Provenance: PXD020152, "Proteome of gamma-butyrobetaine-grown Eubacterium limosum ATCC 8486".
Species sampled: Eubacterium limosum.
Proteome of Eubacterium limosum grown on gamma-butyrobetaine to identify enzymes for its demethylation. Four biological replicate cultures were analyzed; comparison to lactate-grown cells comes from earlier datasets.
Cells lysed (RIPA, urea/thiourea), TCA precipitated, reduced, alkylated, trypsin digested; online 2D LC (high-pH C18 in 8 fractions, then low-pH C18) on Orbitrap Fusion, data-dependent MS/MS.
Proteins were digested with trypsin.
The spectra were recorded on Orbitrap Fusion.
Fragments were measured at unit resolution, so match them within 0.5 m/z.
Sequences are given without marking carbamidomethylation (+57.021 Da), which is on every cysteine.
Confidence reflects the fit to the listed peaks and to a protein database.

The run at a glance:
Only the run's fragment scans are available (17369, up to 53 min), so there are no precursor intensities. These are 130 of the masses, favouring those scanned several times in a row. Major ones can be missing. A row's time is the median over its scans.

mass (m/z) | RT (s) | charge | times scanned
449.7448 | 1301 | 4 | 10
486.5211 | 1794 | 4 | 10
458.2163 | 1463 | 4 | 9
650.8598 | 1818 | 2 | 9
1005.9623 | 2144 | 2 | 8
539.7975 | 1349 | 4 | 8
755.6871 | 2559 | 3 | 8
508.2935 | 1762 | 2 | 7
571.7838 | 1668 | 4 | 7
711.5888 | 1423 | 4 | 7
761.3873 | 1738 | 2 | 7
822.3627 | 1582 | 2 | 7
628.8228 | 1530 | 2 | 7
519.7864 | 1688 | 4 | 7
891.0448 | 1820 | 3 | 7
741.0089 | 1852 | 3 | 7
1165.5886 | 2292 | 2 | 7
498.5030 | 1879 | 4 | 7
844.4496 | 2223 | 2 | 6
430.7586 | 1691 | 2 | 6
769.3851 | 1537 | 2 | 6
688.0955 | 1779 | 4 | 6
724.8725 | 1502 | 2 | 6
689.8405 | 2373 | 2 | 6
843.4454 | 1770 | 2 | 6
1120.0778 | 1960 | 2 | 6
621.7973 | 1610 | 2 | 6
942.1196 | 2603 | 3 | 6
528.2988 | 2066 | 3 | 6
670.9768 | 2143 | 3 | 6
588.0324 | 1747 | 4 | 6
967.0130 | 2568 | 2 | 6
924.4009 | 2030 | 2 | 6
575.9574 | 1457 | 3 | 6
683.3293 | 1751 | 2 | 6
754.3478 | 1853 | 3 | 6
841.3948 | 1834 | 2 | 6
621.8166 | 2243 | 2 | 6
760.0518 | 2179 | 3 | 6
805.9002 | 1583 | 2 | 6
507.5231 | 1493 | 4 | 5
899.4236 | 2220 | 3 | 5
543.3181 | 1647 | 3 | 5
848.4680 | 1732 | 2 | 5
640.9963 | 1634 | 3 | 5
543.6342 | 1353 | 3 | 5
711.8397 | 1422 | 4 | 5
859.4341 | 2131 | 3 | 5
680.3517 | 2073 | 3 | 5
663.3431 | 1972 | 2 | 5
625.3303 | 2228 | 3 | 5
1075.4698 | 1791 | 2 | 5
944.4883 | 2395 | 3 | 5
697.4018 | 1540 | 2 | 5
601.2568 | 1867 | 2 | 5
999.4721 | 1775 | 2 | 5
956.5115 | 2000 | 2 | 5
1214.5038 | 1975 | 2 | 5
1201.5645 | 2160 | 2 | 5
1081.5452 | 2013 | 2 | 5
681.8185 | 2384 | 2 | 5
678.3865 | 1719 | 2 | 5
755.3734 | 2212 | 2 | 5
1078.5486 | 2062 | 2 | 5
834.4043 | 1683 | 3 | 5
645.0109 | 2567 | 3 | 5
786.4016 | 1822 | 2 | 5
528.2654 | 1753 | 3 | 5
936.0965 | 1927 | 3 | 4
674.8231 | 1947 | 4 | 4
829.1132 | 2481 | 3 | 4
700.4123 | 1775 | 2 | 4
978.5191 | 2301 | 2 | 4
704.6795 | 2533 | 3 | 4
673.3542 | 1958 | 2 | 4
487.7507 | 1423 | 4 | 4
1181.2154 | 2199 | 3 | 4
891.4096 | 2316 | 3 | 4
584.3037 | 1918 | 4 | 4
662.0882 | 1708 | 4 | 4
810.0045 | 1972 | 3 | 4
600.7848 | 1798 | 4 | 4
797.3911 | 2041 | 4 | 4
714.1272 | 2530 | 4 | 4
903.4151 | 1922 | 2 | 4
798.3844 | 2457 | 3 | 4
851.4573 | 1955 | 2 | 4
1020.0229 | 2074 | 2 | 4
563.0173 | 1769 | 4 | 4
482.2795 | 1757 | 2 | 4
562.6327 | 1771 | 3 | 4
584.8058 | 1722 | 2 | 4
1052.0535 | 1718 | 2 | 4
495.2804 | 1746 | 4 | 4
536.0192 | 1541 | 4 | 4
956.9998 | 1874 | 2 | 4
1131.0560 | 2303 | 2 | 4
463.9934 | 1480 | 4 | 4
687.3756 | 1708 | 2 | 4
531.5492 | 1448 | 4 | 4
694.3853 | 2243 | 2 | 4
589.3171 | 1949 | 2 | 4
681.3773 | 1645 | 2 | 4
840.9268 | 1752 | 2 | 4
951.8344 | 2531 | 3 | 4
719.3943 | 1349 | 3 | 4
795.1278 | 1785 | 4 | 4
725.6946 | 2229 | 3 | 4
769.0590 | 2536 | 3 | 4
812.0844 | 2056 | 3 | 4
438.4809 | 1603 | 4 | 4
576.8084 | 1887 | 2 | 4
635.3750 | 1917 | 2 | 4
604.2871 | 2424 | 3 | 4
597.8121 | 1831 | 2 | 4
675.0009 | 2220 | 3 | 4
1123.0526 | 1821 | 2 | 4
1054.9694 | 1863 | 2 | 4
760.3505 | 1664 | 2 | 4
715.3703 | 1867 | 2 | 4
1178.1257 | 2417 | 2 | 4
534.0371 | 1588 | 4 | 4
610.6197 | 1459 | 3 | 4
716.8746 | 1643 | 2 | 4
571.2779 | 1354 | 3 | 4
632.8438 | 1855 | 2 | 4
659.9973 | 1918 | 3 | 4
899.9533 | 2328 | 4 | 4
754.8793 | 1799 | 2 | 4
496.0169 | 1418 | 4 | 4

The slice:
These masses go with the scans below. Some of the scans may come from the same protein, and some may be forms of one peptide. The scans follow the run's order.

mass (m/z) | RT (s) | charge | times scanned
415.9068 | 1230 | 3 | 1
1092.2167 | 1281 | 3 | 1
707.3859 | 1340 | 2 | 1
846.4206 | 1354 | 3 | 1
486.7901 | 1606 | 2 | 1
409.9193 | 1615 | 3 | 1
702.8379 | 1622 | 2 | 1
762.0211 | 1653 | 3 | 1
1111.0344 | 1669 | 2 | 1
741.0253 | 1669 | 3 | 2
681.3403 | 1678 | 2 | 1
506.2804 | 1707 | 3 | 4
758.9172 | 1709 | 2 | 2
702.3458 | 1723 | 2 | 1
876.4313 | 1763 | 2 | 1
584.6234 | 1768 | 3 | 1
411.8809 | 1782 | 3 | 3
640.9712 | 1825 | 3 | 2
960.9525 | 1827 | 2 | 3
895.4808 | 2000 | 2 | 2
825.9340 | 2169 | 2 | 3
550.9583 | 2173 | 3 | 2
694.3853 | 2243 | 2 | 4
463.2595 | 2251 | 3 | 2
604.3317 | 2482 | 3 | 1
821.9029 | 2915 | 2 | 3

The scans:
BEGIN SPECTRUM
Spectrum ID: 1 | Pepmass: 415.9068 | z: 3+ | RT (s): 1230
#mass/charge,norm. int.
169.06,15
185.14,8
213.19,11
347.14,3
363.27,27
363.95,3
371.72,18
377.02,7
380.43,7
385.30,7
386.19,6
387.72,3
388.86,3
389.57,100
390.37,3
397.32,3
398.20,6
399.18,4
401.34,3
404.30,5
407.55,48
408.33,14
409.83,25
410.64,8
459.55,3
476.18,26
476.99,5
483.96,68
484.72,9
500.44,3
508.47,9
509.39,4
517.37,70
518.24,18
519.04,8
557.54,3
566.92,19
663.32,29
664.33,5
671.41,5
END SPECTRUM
Peak assignments: {"y9²⁺": 517.37, "y4": 476.18, "y10²⁺": 566.92, "b2": 213.19, "y9-H2O²⁺": 508.47, "a2": 185.14, "b6": 671.41, "y4+i": 476.99, "y3": 347.14}
Hits: {"IVDKNTVEVTK": "99%"}
From: Dihydrolipoyl dehydrogenase (lpdA, A0AAC9QSL9)

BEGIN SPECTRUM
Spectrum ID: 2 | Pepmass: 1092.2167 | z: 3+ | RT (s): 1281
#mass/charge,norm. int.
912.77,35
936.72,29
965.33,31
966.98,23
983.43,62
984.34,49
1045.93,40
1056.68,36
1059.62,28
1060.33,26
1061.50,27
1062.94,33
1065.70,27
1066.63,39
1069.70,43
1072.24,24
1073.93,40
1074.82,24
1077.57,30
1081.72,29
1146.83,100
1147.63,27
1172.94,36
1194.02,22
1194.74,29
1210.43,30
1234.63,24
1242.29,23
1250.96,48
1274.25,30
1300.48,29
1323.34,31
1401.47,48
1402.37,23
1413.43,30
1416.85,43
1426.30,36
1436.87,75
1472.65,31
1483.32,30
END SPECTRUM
Peak assignments: {"b22²⁺": 1146.83, "y27²⁺": 1436.87, "y9": 983.43, "y9+i": 984.34, "y23²⁺": 1250.96, "y26²⁺": 1401.47, "y28²⁺": 1472.65, "y12": 1323.34, "b29²⁺": 1483.32, "y11": 1210.43, "y24²⁺": 1300.48, "y22²⁺": 1194.02}
Hits: {"AFLAASDVLETVESAKDFGINIDGTVSVDYK": "90%"}
From: Dihydrolipoyl dehydrogenase (lpdA, A0AAC9QSL9)

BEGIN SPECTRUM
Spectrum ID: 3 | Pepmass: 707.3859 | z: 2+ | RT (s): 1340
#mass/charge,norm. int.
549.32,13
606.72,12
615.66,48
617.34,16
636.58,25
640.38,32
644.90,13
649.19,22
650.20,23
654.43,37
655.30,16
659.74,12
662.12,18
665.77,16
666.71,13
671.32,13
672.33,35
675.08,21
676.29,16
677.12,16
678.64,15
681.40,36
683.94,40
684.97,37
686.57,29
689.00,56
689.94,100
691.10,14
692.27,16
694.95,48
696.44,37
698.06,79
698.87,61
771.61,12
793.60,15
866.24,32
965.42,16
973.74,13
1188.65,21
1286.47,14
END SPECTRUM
Peak assignments: nothing assigned
Hits: not identified

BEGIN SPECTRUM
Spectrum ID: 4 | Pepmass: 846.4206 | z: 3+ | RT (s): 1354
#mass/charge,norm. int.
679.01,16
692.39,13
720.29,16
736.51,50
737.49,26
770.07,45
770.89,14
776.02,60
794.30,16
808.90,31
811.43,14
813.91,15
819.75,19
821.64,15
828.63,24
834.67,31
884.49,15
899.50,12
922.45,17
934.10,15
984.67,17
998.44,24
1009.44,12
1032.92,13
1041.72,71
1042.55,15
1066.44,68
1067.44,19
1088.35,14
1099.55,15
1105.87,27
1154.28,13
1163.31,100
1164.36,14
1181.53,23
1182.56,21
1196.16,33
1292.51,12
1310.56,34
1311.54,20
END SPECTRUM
Peak assignments: {"y21²⁺": 1163.31, "y19²⁺": 1041.72, "y10": 1066.44, "y21³⁺": 776.02, "b13²⁺": 736.51, "y12": 1310.56, "b22²⁺": 1196.16, "b15²⁺ or y22³⁺": 808.90, "y20²⁺": 1105.87, "b9": 998.44, "y11": 1181.53, "y11+i": 1182.56, "y12+i": 1311.54, "y10+i": 1067.44, "y15²⁺": 819.75, "y18²⁺": 984.67, "y8": 922.45, "b12²⁺": 679.01, "y17²⁺": 934.10, "b10": 1099.55, "y16²⁺": 884.49, "b20²⁺": 1088.35, "y6": 692.39, "y9": 1009.44, "y12-H2O": 1292.51, "b8": 899.50}
Hits: {"IVDKNTVEVTKEDGSTETVETDK": "99%"}
From: Dihydrolipoyl dehydrogenase (lpdA, A0AAC9QSL9)

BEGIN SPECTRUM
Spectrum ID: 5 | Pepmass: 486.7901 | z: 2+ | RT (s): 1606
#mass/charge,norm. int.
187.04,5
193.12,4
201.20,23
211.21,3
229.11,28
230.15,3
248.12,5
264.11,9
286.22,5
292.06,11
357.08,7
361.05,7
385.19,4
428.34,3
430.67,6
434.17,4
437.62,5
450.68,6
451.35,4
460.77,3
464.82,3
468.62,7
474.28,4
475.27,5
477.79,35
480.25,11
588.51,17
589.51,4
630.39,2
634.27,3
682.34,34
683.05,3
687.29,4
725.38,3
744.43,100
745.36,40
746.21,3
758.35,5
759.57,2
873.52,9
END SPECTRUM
Peak assignments: {"y7": 744.43, "y7+i": 745.36, "p-H2O²⁺": 477.79, "b2": 229.11, "a2": 201.20, "y5": 588.51, "y8": 873.52, "y2": 248.12, "y4": 474.28, "b4": 385.19, "y5+i": 589.51, "b7": 725.38, "b2-H2O": 211.21}
Hits: {"VEGVNILTK": "99%"}
From: Large ribosomal subunit protein uL24 (rplX, A0A0U3FSJ0)

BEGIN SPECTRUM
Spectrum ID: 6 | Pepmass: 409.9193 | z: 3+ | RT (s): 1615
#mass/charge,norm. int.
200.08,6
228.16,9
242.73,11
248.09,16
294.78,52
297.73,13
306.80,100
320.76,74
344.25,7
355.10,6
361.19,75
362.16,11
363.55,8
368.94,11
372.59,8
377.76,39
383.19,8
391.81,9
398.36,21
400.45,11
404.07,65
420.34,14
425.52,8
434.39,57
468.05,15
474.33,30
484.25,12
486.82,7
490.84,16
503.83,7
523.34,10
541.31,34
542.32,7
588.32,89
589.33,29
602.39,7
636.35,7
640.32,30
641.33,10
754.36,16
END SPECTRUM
Compared with scan 5, this peptide measures about 255.17 Da heavier. The peaks in common include that scan's y2, y4 and y5. Shifted by that mass: scan 5's b2 to 484.25 (b4 here), b4 to 640.32 (b6 here).
Peak assignments: {"y5": 588.32, "y3": 361.19, "b6²⁺": 320.76, "p-H2O³⁺": 404.07, "b8²⁺": 434.39, "y5²⁺": 294.78, "b7²⁺": 377.76, "b5 or b10²⁺": 541.31, "b6": 640.32, "y4": 474.33, "y5+i": 589.33, "b7": 754.36, "y2": 248.09, "b9²⁺": 490.84, "b4": 484.25, "y3+i": 362.16, "b4²⁺": 242.73, "b6+i": 641.33, "a2": 228.16, "y7²⁺": 372.59, "y9²⁺": 486.82, "b3": 355.10}
Hits: {"VRVEGVNILTK": "99%"}
From: Large ribosomal subunit protein uL24 (rplX, A0A0U3FSJ0)

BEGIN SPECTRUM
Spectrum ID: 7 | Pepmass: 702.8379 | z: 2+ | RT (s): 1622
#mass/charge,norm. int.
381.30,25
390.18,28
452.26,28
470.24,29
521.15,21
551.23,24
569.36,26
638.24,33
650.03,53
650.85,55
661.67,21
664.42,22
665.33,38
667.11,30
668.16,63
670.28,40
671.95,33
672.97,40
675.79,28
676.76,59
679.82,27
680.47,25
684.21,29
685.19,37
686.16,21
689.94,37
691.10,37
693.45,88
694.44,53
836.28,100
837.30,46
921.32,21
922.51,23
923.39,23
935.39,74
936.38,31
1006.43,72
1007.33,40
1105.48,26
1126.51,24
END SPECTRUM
Peak assignments: {"y8": 836.28, "y9": 935.39, "y10": 1006.43, "y8+i": 837.30, "y10+i": 1007.33, "y13²⁺": 638.24, "y9+i": 936.38, "b5": 470.24, "y4": 390.18, "b5-H2O": 452.26, "y11": 1105.48, "b6": 569.36, "b4-H2O": 381.30, "b6-H2O": 551.23, "b12-NH3": 1126.51, "y5": 521.15}
Hits: {"EGIVAVEN[Deamidated]AMGADK": "95%"}
From: Dihydrolipoyl dehydrogenase (lpdA, A0AAC9QSL9)

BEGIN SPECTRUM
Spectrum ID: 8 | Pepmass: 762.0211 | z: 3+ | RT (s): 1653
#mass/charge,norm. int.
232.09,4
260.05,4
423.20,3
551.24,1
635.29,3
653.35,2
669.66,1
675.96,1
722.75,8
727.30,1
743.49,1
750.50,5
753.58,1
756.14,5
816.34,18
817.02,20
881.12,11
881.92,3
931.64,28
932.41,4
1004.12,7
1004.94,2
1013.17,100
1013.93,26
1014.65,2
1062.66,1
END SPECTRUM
Peak assignments: {"y18²⁺": 1013.17, "y17²⁺": 931.64, "y15²⁺": 816.34, "y16²⁺": 881.12, "y18-H2O²⁺": 1004.12, "b6": 750.50, "p-H2O³⁺": 756.14, "b2": 260.05, "a2": 232.09, "b5-H2O": 635.29, "b3": 423.20, "b5": 653.35, "y4": 551.24}
Hits: {"CVYTEPEVAGVGLTEKDCEK": "90%"}
From: Dihydrolipoyl dehydrogenase (lpdA, A0AAC9QSL9)

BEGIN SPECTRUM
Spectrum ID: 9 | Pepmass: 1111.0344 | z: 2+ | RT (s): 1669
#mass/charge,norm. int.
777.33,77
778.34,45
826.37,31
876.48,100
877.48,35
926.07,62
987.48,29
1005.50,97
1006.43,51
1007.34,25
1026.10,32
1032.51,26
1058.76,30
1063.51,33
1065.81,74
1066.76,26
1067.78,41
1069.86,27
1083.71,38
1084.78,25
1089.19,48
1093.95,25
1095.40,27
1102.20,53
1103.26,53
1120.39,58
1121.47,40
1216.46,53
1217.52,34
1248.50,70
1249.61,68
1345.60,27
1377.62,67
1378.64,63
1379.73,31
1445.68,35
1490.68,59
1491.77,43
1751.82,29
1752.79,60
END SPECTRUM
Peak assignments: {"y8": 876.48, "y9": 1005.50, "y7": 777.33, "y11": 1248.50, "y11+i": 1249.61, "y12": 1377.62, "y12+i": 1378.64, "y16²⁺": 926.07, "y13": 1490.68, "y10": 1120.39, "p-H2O²⁺": 1102.20, "b11": 1216.46, "y9+i": 1006.43, "y7+i": 778.34, "y13+i": 1491.77, "y10+i": 1121.47, "y8+i": 877.48, "b11+i": 1217.52, "y18²⁺": 1026.10, "b8-H2O or y14²⁺": 826.37, "y9-H2O": 987.48, "y15": 1751.82, "b12": 1345.60}
Hits: {"LGAEVTCIEKDEVGGTCLNR": "99%"}
From: Dihydrolipoyl dehydrogenase (lpdA, A0AAC9QSL9)

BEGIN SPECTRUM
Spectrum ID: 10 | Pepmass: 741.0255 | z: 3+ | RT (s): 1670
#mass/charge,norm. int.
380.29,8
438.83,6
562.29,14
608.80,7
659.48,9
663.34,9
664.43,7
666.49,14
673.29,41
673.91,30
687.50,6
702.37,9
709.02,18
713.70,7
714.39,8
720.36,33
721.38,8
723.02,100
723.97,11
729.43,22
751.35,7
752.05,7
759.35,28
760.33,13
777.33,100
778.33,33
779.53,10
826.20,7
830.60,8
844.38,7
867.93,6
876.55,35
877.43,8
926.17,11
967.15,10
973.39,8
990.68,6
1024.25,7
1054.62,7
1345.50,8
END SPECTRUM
The same neutral mass as scan 9, at another charge and at about the same time. The peaks in common include scan 9's b12, y7 and y16²⁺.
Peak assignments: {"y7": 777.33, "b13²⁺": 723.02, "b12²⁺": 673.29, "y15²⁺ or y8": 876.55, "y6": 720.36, "y7+i": 778.33, "y7-H2O": 759.35, "y4": 562.29, "y16²⁺": 926.17, "b18²⁺": 967.15, "y5": 663.34, "y6-H2O": 702.37, "b16²⁺": 830.60, "b9": 973.39, "b12": 1345.50, "y6+i": 721.38, "y19²⁺": 1054.62, "b19²⁺": 1024.25, "b11²⁺": 608.80, "b8": 844.38, "b14²⁺": 751.35, "y14²⁺": 826.20, "y8²⁺": 438.83, "y17²⁺": 990.68}
Hits: {"LGAEVTCIEKDEVGGTCLNR": "99%"}
From: Dihydrolipoyl dehydrogenase (lpdA, A0AAC9QSL9)

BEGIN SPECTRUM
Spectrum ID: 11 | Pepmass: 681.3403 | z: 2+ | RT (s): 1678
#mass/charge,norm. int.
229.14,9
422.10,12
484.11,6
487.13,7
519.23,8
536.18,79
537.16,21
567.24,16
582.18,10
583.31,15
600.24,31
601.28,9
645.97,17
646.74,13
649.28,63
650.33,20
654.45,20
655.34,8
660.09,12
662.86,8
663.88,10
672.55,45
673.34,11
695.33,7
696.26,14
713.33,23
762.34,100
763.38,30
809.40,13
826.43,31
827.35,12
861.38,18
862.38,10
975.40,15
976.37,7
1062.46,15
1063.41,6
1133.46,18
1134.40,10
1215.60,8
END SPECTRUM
Peak assignments: {"y6": 762.34, "y4": 536.18, "y5": 649.28, "p-H2O²⁺": 672.55, "b6": 600.24, "b8": 826.43, "y6+i": 763.38, "b7": 713.33, "y4+i": 537.16, "y5+i": 650.33, "y10": 1133.46, "y7": 861.38, "y10²⁺": 567.24, "y8": 975.40, "b6-NH3": 583.31, "y9": 1062.46, "b7-NH3": 696.26, "b8-NH3": 809.40, "y3": 422.10, "b8+i": 827.35, "y7+i": 862.38, "y10+i": 1134.40, "b6-H2O": 582.18, "b6+i": 601.28, "b2": 229.14, "y4-NH3": 519.23, "b11": 1215.60, "y8+i": 976.37, "b7-H2O": 695.33, "y9+i": 1063.41, "b5-NH3": 484.11}
Hits: {"IDASNVLLNCDK": "99%"}
From: Large ribosomal subunit protein uL24 (rplX, A0A0U3FSJ0)

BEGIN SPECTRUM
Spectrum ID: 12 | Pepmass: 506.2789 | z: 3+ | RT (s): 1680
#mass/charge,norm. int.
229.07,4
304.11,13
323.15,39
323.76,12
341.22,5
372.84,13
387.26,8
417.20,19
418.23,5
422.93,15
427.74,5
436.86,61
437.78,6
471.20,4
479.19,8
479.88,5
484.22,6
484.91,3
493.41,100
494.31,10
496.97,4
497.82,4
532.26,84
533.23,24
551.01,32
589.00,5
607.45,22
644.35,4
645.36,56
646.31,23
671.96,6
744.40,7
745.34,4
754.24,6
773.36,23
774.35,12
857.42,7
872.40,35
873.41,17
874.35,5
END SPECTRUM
Peak assignments: {"b9²⁺": 493.41, "y4": 532.26, "b8²⁺": 436.86, "y5": 645.36, "b6²⁺ or y5²⁺": 323.15, "b8": 872.40, "b10²⁺": 551.01, "y4+i": 533.23, "b7": 773.36, "y5+i": 646.31, "b11²⁺": 607.45, "y3": 417.20, "y6²⁺": 372.84, "y2": 304.11, "b7+i": 774.35, "b7²⁺": 387.26, "y6": 744.40, "b12²⁺": 671.96, "b9-H2O²⁺": 484.22, "b3": 341.22, "b8-H2O²⁺": 427.74, "y3+i": 418.23, "y10²⁺": 589.00, "b6": 644.35, "y6+i": 745.34}
Hits: {"KVITSDEVLDLER": "99%"}
From: Dihydrolipoyl dehydrogenase (lpdA, A0AAC9QSL9)

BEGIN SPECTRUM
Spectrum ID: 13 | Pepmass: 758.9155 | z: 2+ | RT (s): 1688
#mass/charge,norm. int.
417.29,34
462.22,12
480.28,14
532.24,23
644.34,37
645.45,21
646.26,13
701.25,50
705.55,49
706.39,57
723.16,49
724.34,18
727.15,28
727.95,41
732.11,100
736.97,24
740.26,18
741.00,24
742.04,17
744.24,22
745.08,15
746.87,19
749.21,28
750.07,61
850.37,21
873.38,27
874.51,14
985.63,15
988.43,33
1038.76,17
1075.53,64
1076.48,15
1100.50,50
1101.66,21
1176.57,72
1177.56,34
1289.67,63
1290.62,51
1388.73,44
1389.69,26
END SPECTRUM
The same neutral mass as scan 12, at another charge and at about the same time. Shared peaks include scan 12's b6, y3 and y4.
Peak assignments: {"y10": 1176.57, "y9": 1075.53, "y11": 1289.67, "p-H2O²⁺": 750.07, "y11+i": 1290.62, "b10": 1100.50, "y12": 1388.73, "b6": 644.34, "y10+i": 1177.56, "y3": 417.29, "y8": 988.43, "y7": 873.38, "y12+i": 1389.69, "y4": 532.24, "b10+i": 1101.66, "y9+i": 1076.48, "b9": 985.63, "y7+i": 874.51}
Hits: {"KVITSDEVLDLER": "99%"}
From: Dihydrolipoyl dehydrogenase (lpdA, A0AAC9QSL9)

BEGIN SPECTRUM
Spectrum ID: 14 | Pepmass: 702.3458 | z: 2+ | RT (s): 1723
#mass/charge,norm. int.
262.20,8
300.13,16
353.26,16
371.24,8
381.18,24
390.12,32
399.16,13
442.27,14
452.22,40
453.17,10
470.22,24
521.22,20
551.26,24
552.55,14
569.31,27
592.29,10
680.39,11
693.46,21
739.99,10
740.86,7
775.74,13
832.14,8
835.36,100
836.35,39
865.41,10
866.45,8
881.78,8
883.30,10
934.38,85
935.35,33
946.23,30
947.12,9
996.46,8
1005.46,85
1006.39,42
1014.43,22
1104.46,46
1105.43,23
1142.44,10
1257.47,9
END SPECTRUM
Against scan 7, the neutral mass is about 0.98 Da lighter. Shared peaks include scan 7's b5, b6, y4 and y5.
Peak assignments: {"y8": 835.36, "y9": 934.38, "y10": 1005.46, "y11": 1104.46, "y10+i": 1006.39, "b5-H2O": 452.22, "y8+i": 836.35, "y9+i": 935.35, "y4": 390.12, "b6": 569.31, "b4-H2O": 381.18, "b6-H2O": 551.26, "b5": 470.22, "y11+i": 1105.43, "b10": 1014.43, "p-H2O²⁺": 693.46, "y5": 521.22, "b3": 300.13, "a5": 442.27, "b4": 399.16, "b7-H2O": 680.39, "b12": 1142.44, "y6": 592.29, "b9-H2O": 865.41, "b5-H2O+i": 453.17, "b9": 883.30, "b13": 1257.47, "y2": 262.20, "b10-H2O": 996.46, "a4": 371.24}
Hits: {"EGIVAVENAMGADK": "99%"}
From: Dihydrolipoyl dehydrogenase (lpdA, A0AAC9QSL9)

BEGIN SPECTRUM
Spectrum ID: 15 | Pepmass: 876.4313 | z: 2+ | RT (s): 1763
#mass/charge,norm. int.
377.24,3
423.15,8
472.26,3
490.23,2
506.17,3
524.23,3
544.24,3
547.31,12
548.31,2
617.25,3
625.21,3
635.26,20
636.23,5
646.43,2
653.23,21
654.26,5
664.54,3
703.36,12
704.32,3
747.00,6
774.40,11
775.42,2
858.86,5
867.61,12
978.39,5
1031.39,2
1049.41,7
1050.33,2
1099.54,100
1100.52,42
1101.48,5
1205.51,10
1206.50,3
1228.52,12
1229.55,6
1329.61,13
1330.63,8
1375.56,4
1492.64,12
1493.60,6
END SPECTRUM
Relative to scan 8, this peptide measures about 532.19 Da lighter. Recurring here: scan 8's b3 and b5. Moved by the same mass, divided by the ion's charge: scan 8's y18²⁺ to 747.00 (y14²⁺ here).
Peak assignments: {"y11": 1099.54, "y11+i": 1100.52, "b5": 653.23, "b5-H2O": 635.26, "y13": 1329.61, "y5": 547.31, "y7": 703.36, "p-H2O²⁺": 867.61, "y12": 1228.52, "y14": 1492.64, "y8": 774.40, "b11": 1205.51, "y13+i": 1330.63, "b3": 423.15, "b9": 1049.41, "y14²⁺": 747.00, "y14+i": 1493.60, "y12+i": 1229.55, "b8": 978.39, "b5+i": 654.26, "b13": 1375.56, "b4-H2O": 506.17, "b4": 524.23, "b11+i": 1206.50, "y7+i": 704.32, "y4-H2O": 472.26, "a5": 625.21, "y3": 377.24, "y4": 490.23, "b9+i": 1050.33, "y8+i": 775.42, "y5+i": 548.31, "b9-H2O": 1031.39, "y6": 646.43}
Hits: {"CVYTEPEVAGVGLTEK": "99%"}
From: Dihydrolipoyl dehydrogenase (lpdA, A0AAC9QSL9)

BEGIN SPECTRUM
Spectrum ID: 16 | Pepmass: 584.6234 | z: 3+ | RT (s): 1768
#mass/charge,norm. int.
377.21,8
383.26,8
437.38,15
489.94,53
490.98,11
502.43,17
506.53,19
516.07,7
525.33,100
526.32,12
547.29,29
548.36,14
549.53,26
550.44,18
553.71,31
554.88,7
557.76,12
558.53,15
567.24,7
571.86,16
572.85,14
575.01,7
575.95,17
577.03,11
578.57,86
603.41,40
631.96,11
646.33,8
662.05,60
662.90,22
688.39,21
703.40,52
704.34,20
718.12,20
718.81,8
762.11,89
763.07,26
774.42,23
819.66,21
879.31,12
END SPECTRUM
The same neutral mass as scan 15, at another charge and at about the same time. Shared peaks include that scan's y3, y5, y6, y7 and y8.
Peak assignments: {"b9²⁺": 525.33, "p-H2O³⁺": 578.57, "b8²⁺": 489.94, "y7": 703.40, "b11²⁺": 603.41, "b10²⁺": 553.71, "y5": 547.29, "y8": 774.42, "b13²⁺": 688.39, "y7+i": 704.34, "y9²⁺": 437.38, "b7": 879.31, "b12²⁺": 631.96, "y6": 646.33, "y3": 377.21, "b9-H2O²⁺": 516.07}
Hits: {"CVYTEPEVAGVGLTEK": "99%"}
From: Dihydrolipoyl dehydrogenase (lpdA, A0AAC9QSL9)

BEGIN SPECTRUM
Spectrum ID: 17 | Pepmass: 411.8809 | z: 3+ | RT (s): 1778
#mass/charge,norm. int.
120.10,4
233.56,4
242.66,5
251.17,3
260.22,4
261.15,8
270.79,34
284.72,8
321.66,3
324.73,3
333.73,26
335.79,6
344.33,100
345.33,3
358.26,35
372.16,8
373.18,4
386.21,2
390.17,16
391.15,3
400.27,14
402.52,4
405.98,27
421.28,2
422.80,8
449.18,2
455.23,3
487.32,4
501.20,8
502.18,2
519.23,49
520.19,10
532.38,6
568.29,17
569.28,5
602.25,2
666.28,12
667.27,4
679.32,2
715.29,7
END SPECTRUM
Peak assignments: {"y4": 519.23, "b6²⁺": 358.26, "p-H2O³⁺": 405.98, "y5²⁺": 333.73, "b5": 568.29, "y3": 390.17, "y5": 666.28, "y4+i": 520.19, "b7²⁺": 422.80, "b5²⁺": 284.72, "y2": 261.15, "y3-H2O": 372.16, "y4-H2O": 501.20, "b6": 715.29, "y8²⁺": 532.38, "b5+i": 569.28, "b8²⁺": 487.32, "y5+i": 667.27, "imm. F": 120.10, "y3+i": 391.15, "b4": 455.23}
Hits: {"GIHFLFEENK": "99%"}
From: Dihydrolipoyl dehydrogenase (lpdA, A0AAC9QSL9)

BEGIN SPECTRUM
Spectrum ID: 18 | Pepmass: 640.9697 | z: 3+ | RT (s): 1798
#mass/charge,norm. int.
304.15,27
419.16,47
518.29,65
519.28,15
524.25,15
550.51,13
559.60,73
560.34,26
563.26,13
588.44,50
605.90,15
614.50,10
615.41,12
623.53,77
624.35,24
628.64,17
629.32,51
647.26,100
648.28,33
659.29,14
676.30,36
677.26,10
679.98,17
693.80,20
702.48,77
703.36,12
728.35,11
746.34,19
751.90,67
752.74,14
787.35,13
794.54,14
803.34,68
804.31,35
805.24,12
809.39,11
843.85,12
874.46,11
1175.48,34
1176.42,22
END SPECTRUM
Peak assignments: {"y5": 647.26, "y12²⁺": 623.53, "b14²⁺": 702.48, "b11²⁺ or y10²⁺": 559.60, "y7": 803.34, "b15²⁺": 751.90, "y4": 518.29, "b12²⁺": 588.44, "y3": 419.16, "b6": 676.30, "b12": 1175.48, "y5+i": 648.28, "y2": 304.15, "b12+i": 1176.42, "y6": 746.34, "y13²⁺": 679.98, "y4+i": 519.28, "b10²⁺": 524.25, "y15²⁺": 794.54, "b6-NH3": 659.29, "b5": 563.26, "b8-NH3": 787.35, "y16²⁺": 843.85, "b16²⁺": 809.39, "y8": 874.46, "b6+i": 677.26, "y12-H2O²⁺": 614.50}
Hits: {"SFVDNLGAQDAGVEVDER": "99%"}
From: Dihydrolipoyl dehydrogenase (lpdA, A0AAC9QSL9)

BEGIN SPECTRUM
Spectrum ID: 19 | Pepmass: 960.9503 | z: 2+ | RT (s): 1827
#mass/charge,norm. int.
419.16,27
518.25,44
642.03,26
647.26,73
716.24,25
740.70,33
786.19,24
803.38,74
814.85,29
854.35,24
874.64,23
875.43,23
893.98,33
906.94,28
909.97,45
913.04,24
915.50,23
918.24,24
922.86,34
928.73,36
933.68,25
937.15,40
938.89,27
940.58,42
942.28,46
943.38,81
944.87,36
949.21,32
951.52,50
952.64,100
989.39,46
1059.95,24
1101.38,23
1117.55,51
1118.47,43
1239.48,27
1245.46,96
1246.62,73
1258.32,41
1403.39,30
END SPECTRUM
The same neutral mass as scan 18, at another charge and at about the same time. Recurring here: scan 18's y3, y4, y5 and y7.
Peak assignments: {"y12": 1245.46, "y7": 803.38, "y5": 647.26, "y12+i": 1246.62, "y10": 1117.55, "y9": 989.39, "y4": 518.25, "y3": 419.16, "b7-NH3": 716.24, "b11-NH3": 1101.38}
Hits: {"SFVDNLGAQDAGVEVDER": "90%"}
From: Dihydrolipoyl dehydrogenase (lpdA, A0AAC9QSL9)

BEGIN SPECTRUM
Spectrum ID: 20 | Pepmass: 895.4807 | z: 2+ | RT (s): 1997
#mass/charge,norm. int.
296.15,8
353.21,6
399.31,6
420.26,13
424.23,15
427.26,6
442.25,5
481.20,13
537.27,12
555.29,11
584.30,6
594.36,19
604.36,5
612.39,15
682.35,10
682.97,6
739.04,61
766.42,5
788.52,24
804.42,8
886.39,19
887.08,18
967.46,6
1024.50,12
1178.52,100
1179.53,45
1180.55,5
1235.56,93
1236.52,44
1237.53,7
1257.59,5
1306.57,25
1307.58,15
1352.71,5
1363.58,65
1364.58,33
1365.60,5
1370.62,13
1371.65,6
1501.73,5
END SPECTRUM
Peak assignments: {"y12": 1178.52, "y13": 1235.56, "y15": 1363.58, "y16²⁺": 739.04, "y12+i": 1179.53, "y13+i": 1236.52, "y15+i": 1364.58, "y14": 1306.57, "y17²⁺": 788.52, "b7-H2O": 594.36, "p-H2O²⁺": 886.39, "b7": 612.39, "y14+i": 1307.58, "b15": 1370.62, "y4": 420.26, "b6-H2O": 537.27, "y10": 1024.50, "b6": 555.29, "y15²⁺": 682.35, "y8": 804.42, "b3-H2O": 296.15, "y9": 967.46, "a4": 399.31, "b4": 427.26, "b15+i": 1371.65, "a7": 584.30, "b16": 1501.73, "b14": 1257.59, "b15-H2O": 1352.71, "y6": 604.36, "b9": 766.42}
Hits: {"ITVIGAGPGGYEAAIMAAK": "99%"}
From: Dihydrolipoyl dehydrogenase (lpdA, A0AAC9QSL9)

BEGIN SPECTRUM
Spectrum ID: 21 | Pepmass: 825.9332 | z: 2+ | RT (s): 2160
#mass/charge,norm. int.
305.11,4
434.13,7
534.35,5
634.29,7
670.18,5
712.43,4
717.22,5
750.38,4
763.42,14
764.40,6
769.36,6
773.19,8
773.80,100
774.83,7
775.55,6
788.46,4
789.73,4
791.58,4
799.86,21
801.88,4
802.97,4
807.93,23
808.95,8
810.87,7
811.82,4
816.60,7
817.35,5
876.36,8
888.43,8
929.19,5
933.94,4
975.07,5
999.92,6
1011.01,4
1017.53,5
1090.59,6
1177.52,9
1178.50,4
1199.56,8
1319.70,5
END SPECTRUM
Peak assignments: {"y7": 763.42, "y11": 1177.52, "y8": 876.36, "b12-H2O": 1199.56, "b9": 888.43, "y4": 434.13, "y6": 634.29, "b8": 775.55, "y7+i": 764.40, "y13": 1319.70, "b10": 1017.53, "y11+i": 1178.50, "y3": 305.11}
Hits: {"AFLAASDVLETVESAK": "99%"}
From: Dihydrolipoyl dehydrogenase (lpdA, A0AAC9QSL9)

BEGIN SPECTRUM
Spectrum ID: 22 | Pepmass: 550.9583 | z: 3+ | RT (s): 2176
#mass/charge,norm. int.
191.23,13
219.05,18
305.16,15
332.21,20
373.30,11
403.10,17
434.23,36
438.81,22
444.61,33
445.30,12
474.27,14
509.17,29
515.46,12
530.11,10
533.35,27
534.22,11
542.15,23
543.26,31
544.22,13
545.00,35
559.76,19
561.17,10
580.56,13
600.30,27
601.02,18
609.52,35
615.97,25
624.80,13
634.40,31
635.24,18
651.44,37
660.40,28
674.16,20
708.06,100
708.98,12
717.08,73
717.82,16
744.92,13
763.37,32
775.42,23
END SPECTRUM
The same neutral mass as scan 21, at another charge and at about the same time. Recurring here: that scan's b8, y3, y4, y6 and y7.
Peak assignments: {"y14²⁺": 717.08, "y4": 434.23, "p-H2O³⁺": 545.00, "b12²⁺": 609.52, "b9²⁺": 444.61, "y7": 763.37, "b6-H2O": 543.26, "y6": 634.40, "y13²⁺": 660.40, "y5": 533.35, "b12-H2O²⁺": 600.30, "b8": 775.42, "y8²⁺": 438.81, "b13²⁺": 674.16, "b3": 332.21, "b11²⁺": 559.76, "b2": 219.05, "b4": 403.10, "b14²⁺": 717.82, "y3": 305.16, "b5": 474.27, "y12²⁺": 624.80, "b6-H2O+i": 544.22, "y5+i": 534.22, "b6": 561.17}
Hits: {"AFLAASDVLETVESAK": "99%"}
From: Dihydrolipoyl dehydrogenase (lpdA, A0AAC9QSL9)

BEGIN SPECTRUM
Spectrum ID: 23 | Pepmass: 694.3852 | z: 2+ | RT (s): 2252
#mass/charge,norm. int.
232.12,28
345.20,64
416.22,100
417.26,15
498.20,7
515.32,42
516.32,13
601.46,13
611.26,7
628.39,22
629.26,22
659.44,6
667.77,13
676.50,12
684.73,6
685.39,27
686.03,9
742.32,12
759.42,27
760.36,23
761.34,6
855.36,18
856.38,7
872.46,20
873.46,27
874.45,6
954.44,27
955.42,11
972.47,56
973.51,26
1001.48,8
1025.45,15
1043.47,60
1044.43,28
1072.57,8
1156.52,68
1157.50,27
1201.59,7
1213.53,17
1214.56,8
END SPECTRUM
Peak assignments: {"y4": 416.22, "b11": 1156.52, "y3": 345.20, "b10": 1043.47, "b9": 972.47, "y5": 515.32, "y2": 232.12, "b10+i": 1044.43, "b9-H2O": 954.44, "p-H2O²⁺": 685.39, "b11+i": 1157.50, "b8": 873.46, "y7": 759.42, "b9+i": 973.51, "b7": 760.36, "y6": 628.39, "y8": 872.46, "b8-H2O": 855.36, "b12": 1213.53, "b10-H2O": 1025.45, "y4+i": 417.26, "y11²⁺": 601.46, "b7-H2O": 742.32, "b9-H2O+i": 955.42, "y10": 1072.57, "y9": 1001.48, "b12+i": 1214.56, "y11": 1201.59, "b6-H2O": 611.26, "b5-H2O": 498.20, "b8-H2O+i": 856.38, "b7+i": 761.34, "b8+i": 874.45}
Hits: {"SVEAEIMLVAIGR": "99%"}
From: Dihydrolipoyl dehydrogenase (lpdA, A0AAC9QSL9)

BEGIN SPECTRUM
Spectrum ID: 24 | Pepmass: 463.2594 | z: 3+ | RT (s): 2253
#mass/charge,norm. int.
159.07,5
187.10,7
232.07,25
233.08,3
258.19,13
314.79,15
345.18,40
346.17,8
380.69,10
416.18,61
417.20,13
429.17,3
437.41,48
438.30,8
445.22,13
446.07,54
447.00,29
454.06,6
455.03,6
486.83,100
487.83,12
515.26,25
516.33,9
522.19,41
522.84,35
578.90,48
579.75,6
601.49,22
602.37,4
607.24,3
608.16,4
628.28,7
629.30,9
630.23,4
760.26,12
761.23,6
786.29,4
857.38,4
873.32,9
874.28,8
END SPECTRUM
Same neutral mass as scan 23, at another charge and at about the same time. Shared peaks include scan 23's b7, b8, y2, y3, y4, y5, y6 and y11²⁺.
Peak assignments: {"b9²⁺": 486.83, "y4": 416.18, "b11²⁺": 578.90, "b8²⁺": 437.41, "b10²⁺": 522.19, "y3": 345.18, "y2": 232.07, "y5": 515.26, "y11²⁺": 601.49, "y6²⁺": 314.79, "y4+i": 417.20, "y5²⁺": 258.19, "b7": 760.26, "b7²⁺ or y7²⁺": 380.69, "b6": 629.30, "b8": 873.32, "y5+i": 516.33, "y6": 628.28, "b2": 187.10, "b7+i": 761.23, "a2": 159.07, "b6+i": 630.23, "b12²⁺": 607.24}
Hits: {"SVEAEIMLVAIGR": "98%"}
From: Dihydrolipoyl dehydrogenase (lpdA, A0AAC9QSL9)

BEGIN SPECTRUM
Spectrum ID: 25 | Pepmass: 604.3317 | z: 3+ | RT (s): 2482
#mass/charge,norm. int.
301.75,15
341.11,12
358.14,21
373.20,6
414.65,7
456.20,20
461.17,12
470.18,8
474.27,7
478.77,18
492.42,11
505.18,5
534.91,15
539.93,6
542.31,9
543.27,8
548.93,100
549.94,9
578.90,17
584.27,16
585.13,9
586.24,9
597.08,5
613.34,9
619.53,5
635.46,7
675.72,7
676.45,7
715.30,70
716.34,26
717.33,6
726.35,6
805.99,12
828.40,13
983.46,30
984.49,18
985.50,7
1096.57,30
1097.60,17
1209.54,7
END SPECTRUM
Peak assignments: {"b10²⁺": 548.93, "y6": 715.30, "b10": 1096.57, "b9": 983.46, "y6+i": 716.34, "y6²⁺": 358.14, "y8²⁺": 478.77, "b9+i": 984.49, "b10+i": 1097.60, "y5-H2O": 584.27, "y5²⁺": 301.75, "y7": 828.40, "y14²⁺": 805.99, "b9²⁺": 492.42, "b5": 542.31, "b6": 613.34, "y11²⁺": 635.46, "y7²⁺": 414.65, "b11": 1209.54, "y3-H2O": 373.20, "b7": 726.35, "b10-H2O²⁺": 539.93, "y4": 505.18}
Hits: {"VTIVEALEQILPNEDK": "99%"}
From: Dihydrolipoyl dehydrogenase (lpdA, A0AAC9QSL9)

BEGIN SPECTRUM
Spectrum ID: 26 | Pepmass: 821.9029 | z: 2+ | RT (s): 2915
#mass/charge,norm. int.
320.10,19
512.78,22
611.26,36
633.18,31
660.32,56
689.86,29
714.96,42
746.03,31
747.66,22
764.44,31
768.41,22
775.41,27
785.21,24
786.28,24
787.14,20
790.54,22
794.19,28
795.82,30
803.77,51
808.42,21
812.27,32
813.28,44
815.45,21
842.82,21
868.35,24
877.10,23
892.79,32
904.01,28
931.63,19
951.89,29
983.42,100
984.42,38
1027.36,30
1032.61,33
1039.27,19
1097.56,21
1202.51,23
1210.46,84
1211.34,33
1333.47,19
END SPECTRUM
Peak assignments: {"y9": 983.42, "y11": 1210.46, "b6": 660.32, "p-H2O²⁺": 813.28, "y9+i": 984.42, "y5": 611.26, "y11+i": 1211.34, "b10": 1032.61, "y14²⁺": 764.44, "b7": 775.41, "y8": 868.35, "b8-NH3": 815.45, "b3": 320.10, "b13": 1333.47}
Hits: {"DFGINIDGTVSVDYK": "99%"}
From: Dihydrolipoyl dehydrogenase (lpdA, A0AAC9QSL9)

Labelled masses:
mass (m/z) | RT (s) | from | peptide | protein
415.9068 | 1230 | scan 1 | IVDKNTVEVTK | lpdA
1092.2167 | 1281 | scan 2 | AFLAASDVLETVESAKDFGINIDGTVSVDYK | lpdA
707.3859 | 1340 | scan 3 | no label | -
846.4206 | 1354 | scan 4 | IVDKNTVEVTKEDGSTETVETDK | lpdA
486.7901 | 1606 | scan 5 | VEGVNILTK | rplX
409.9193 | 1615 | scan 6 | VRVEGVNILTK | rplX
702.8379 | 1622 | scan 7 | EGIVAVEN[Deamidated]AMGADK | lpdA
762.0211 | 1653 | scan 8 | CVYTEPEVAGVGLTEKDCEK | lpdA
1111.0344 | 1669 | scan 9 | LGAEVTCIEKDEVGGTCLNR | lpdA
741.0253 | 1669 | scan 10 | LGAEVTCIEKDEVGGTCLNR | lpdA
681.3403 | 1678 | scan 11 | IDASNVLLNCDK | rplX
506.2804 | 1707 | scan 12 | KVITSDEVLDLER | lpdA
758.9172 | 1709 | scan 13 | KVITSDEVLDLER | lpdA
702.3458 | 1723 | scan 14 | EGIVAVENAMGADK | lpdA
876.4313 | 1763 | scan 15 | CVYTEPEVAGVGLTEK | lpdA
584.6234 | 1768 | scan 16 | CVYTEPEVAGVGLTEK | lpdA
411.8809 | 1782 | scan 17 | GIHFLFEENK | lpdA
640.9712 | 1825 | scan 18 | SFVDNLGAQDAGVEVDER | lpdA
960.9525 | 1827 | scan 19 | SFVDNLGAQDAGVEVDER | lpdA
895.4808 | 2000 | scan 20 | ITVIGAGPGGYEAAIMAAK | lpdA
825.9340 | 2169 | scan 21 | AFLAASDVLETVESAK | lpdA
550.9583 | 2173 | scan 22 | AFLAASDVLETVESAK | lpdA
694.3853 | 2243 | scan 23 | SVEAEIMLVAIGR | lpdA
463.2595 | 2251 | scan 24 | SVEAEIMLVAIGR | lpdA
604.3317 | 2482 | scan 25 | VTIVEALEQILPNEDK | lpdA
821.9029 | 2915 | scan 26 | DFGINIDGTVSVDYK | lpdA

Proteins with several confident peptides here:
- Scans 1, 2, 4, 7, 8, 9, 10, 12, 13, 14, 15, 16, 17, 18, 19, 20, 21, 22, 23, 24, 25 and 26: 15 peptides of Dihydrolipoyl dehydrogenase (lpdA, A0AAC9QSL9). These scans cover residues 3-41, 48-78, 94-103, 113-135, 156-168, 196-211, 253-265, 267-284, 319-332 and 342-361 of its 457 residues.
- Scans 5, 6 and 11: 3 peptides of Large ribosomal subunit protein uL24 (rplX, A0A0U3FSJ0). These scans cover residues 37-47 and 67-78 of its 108 residues.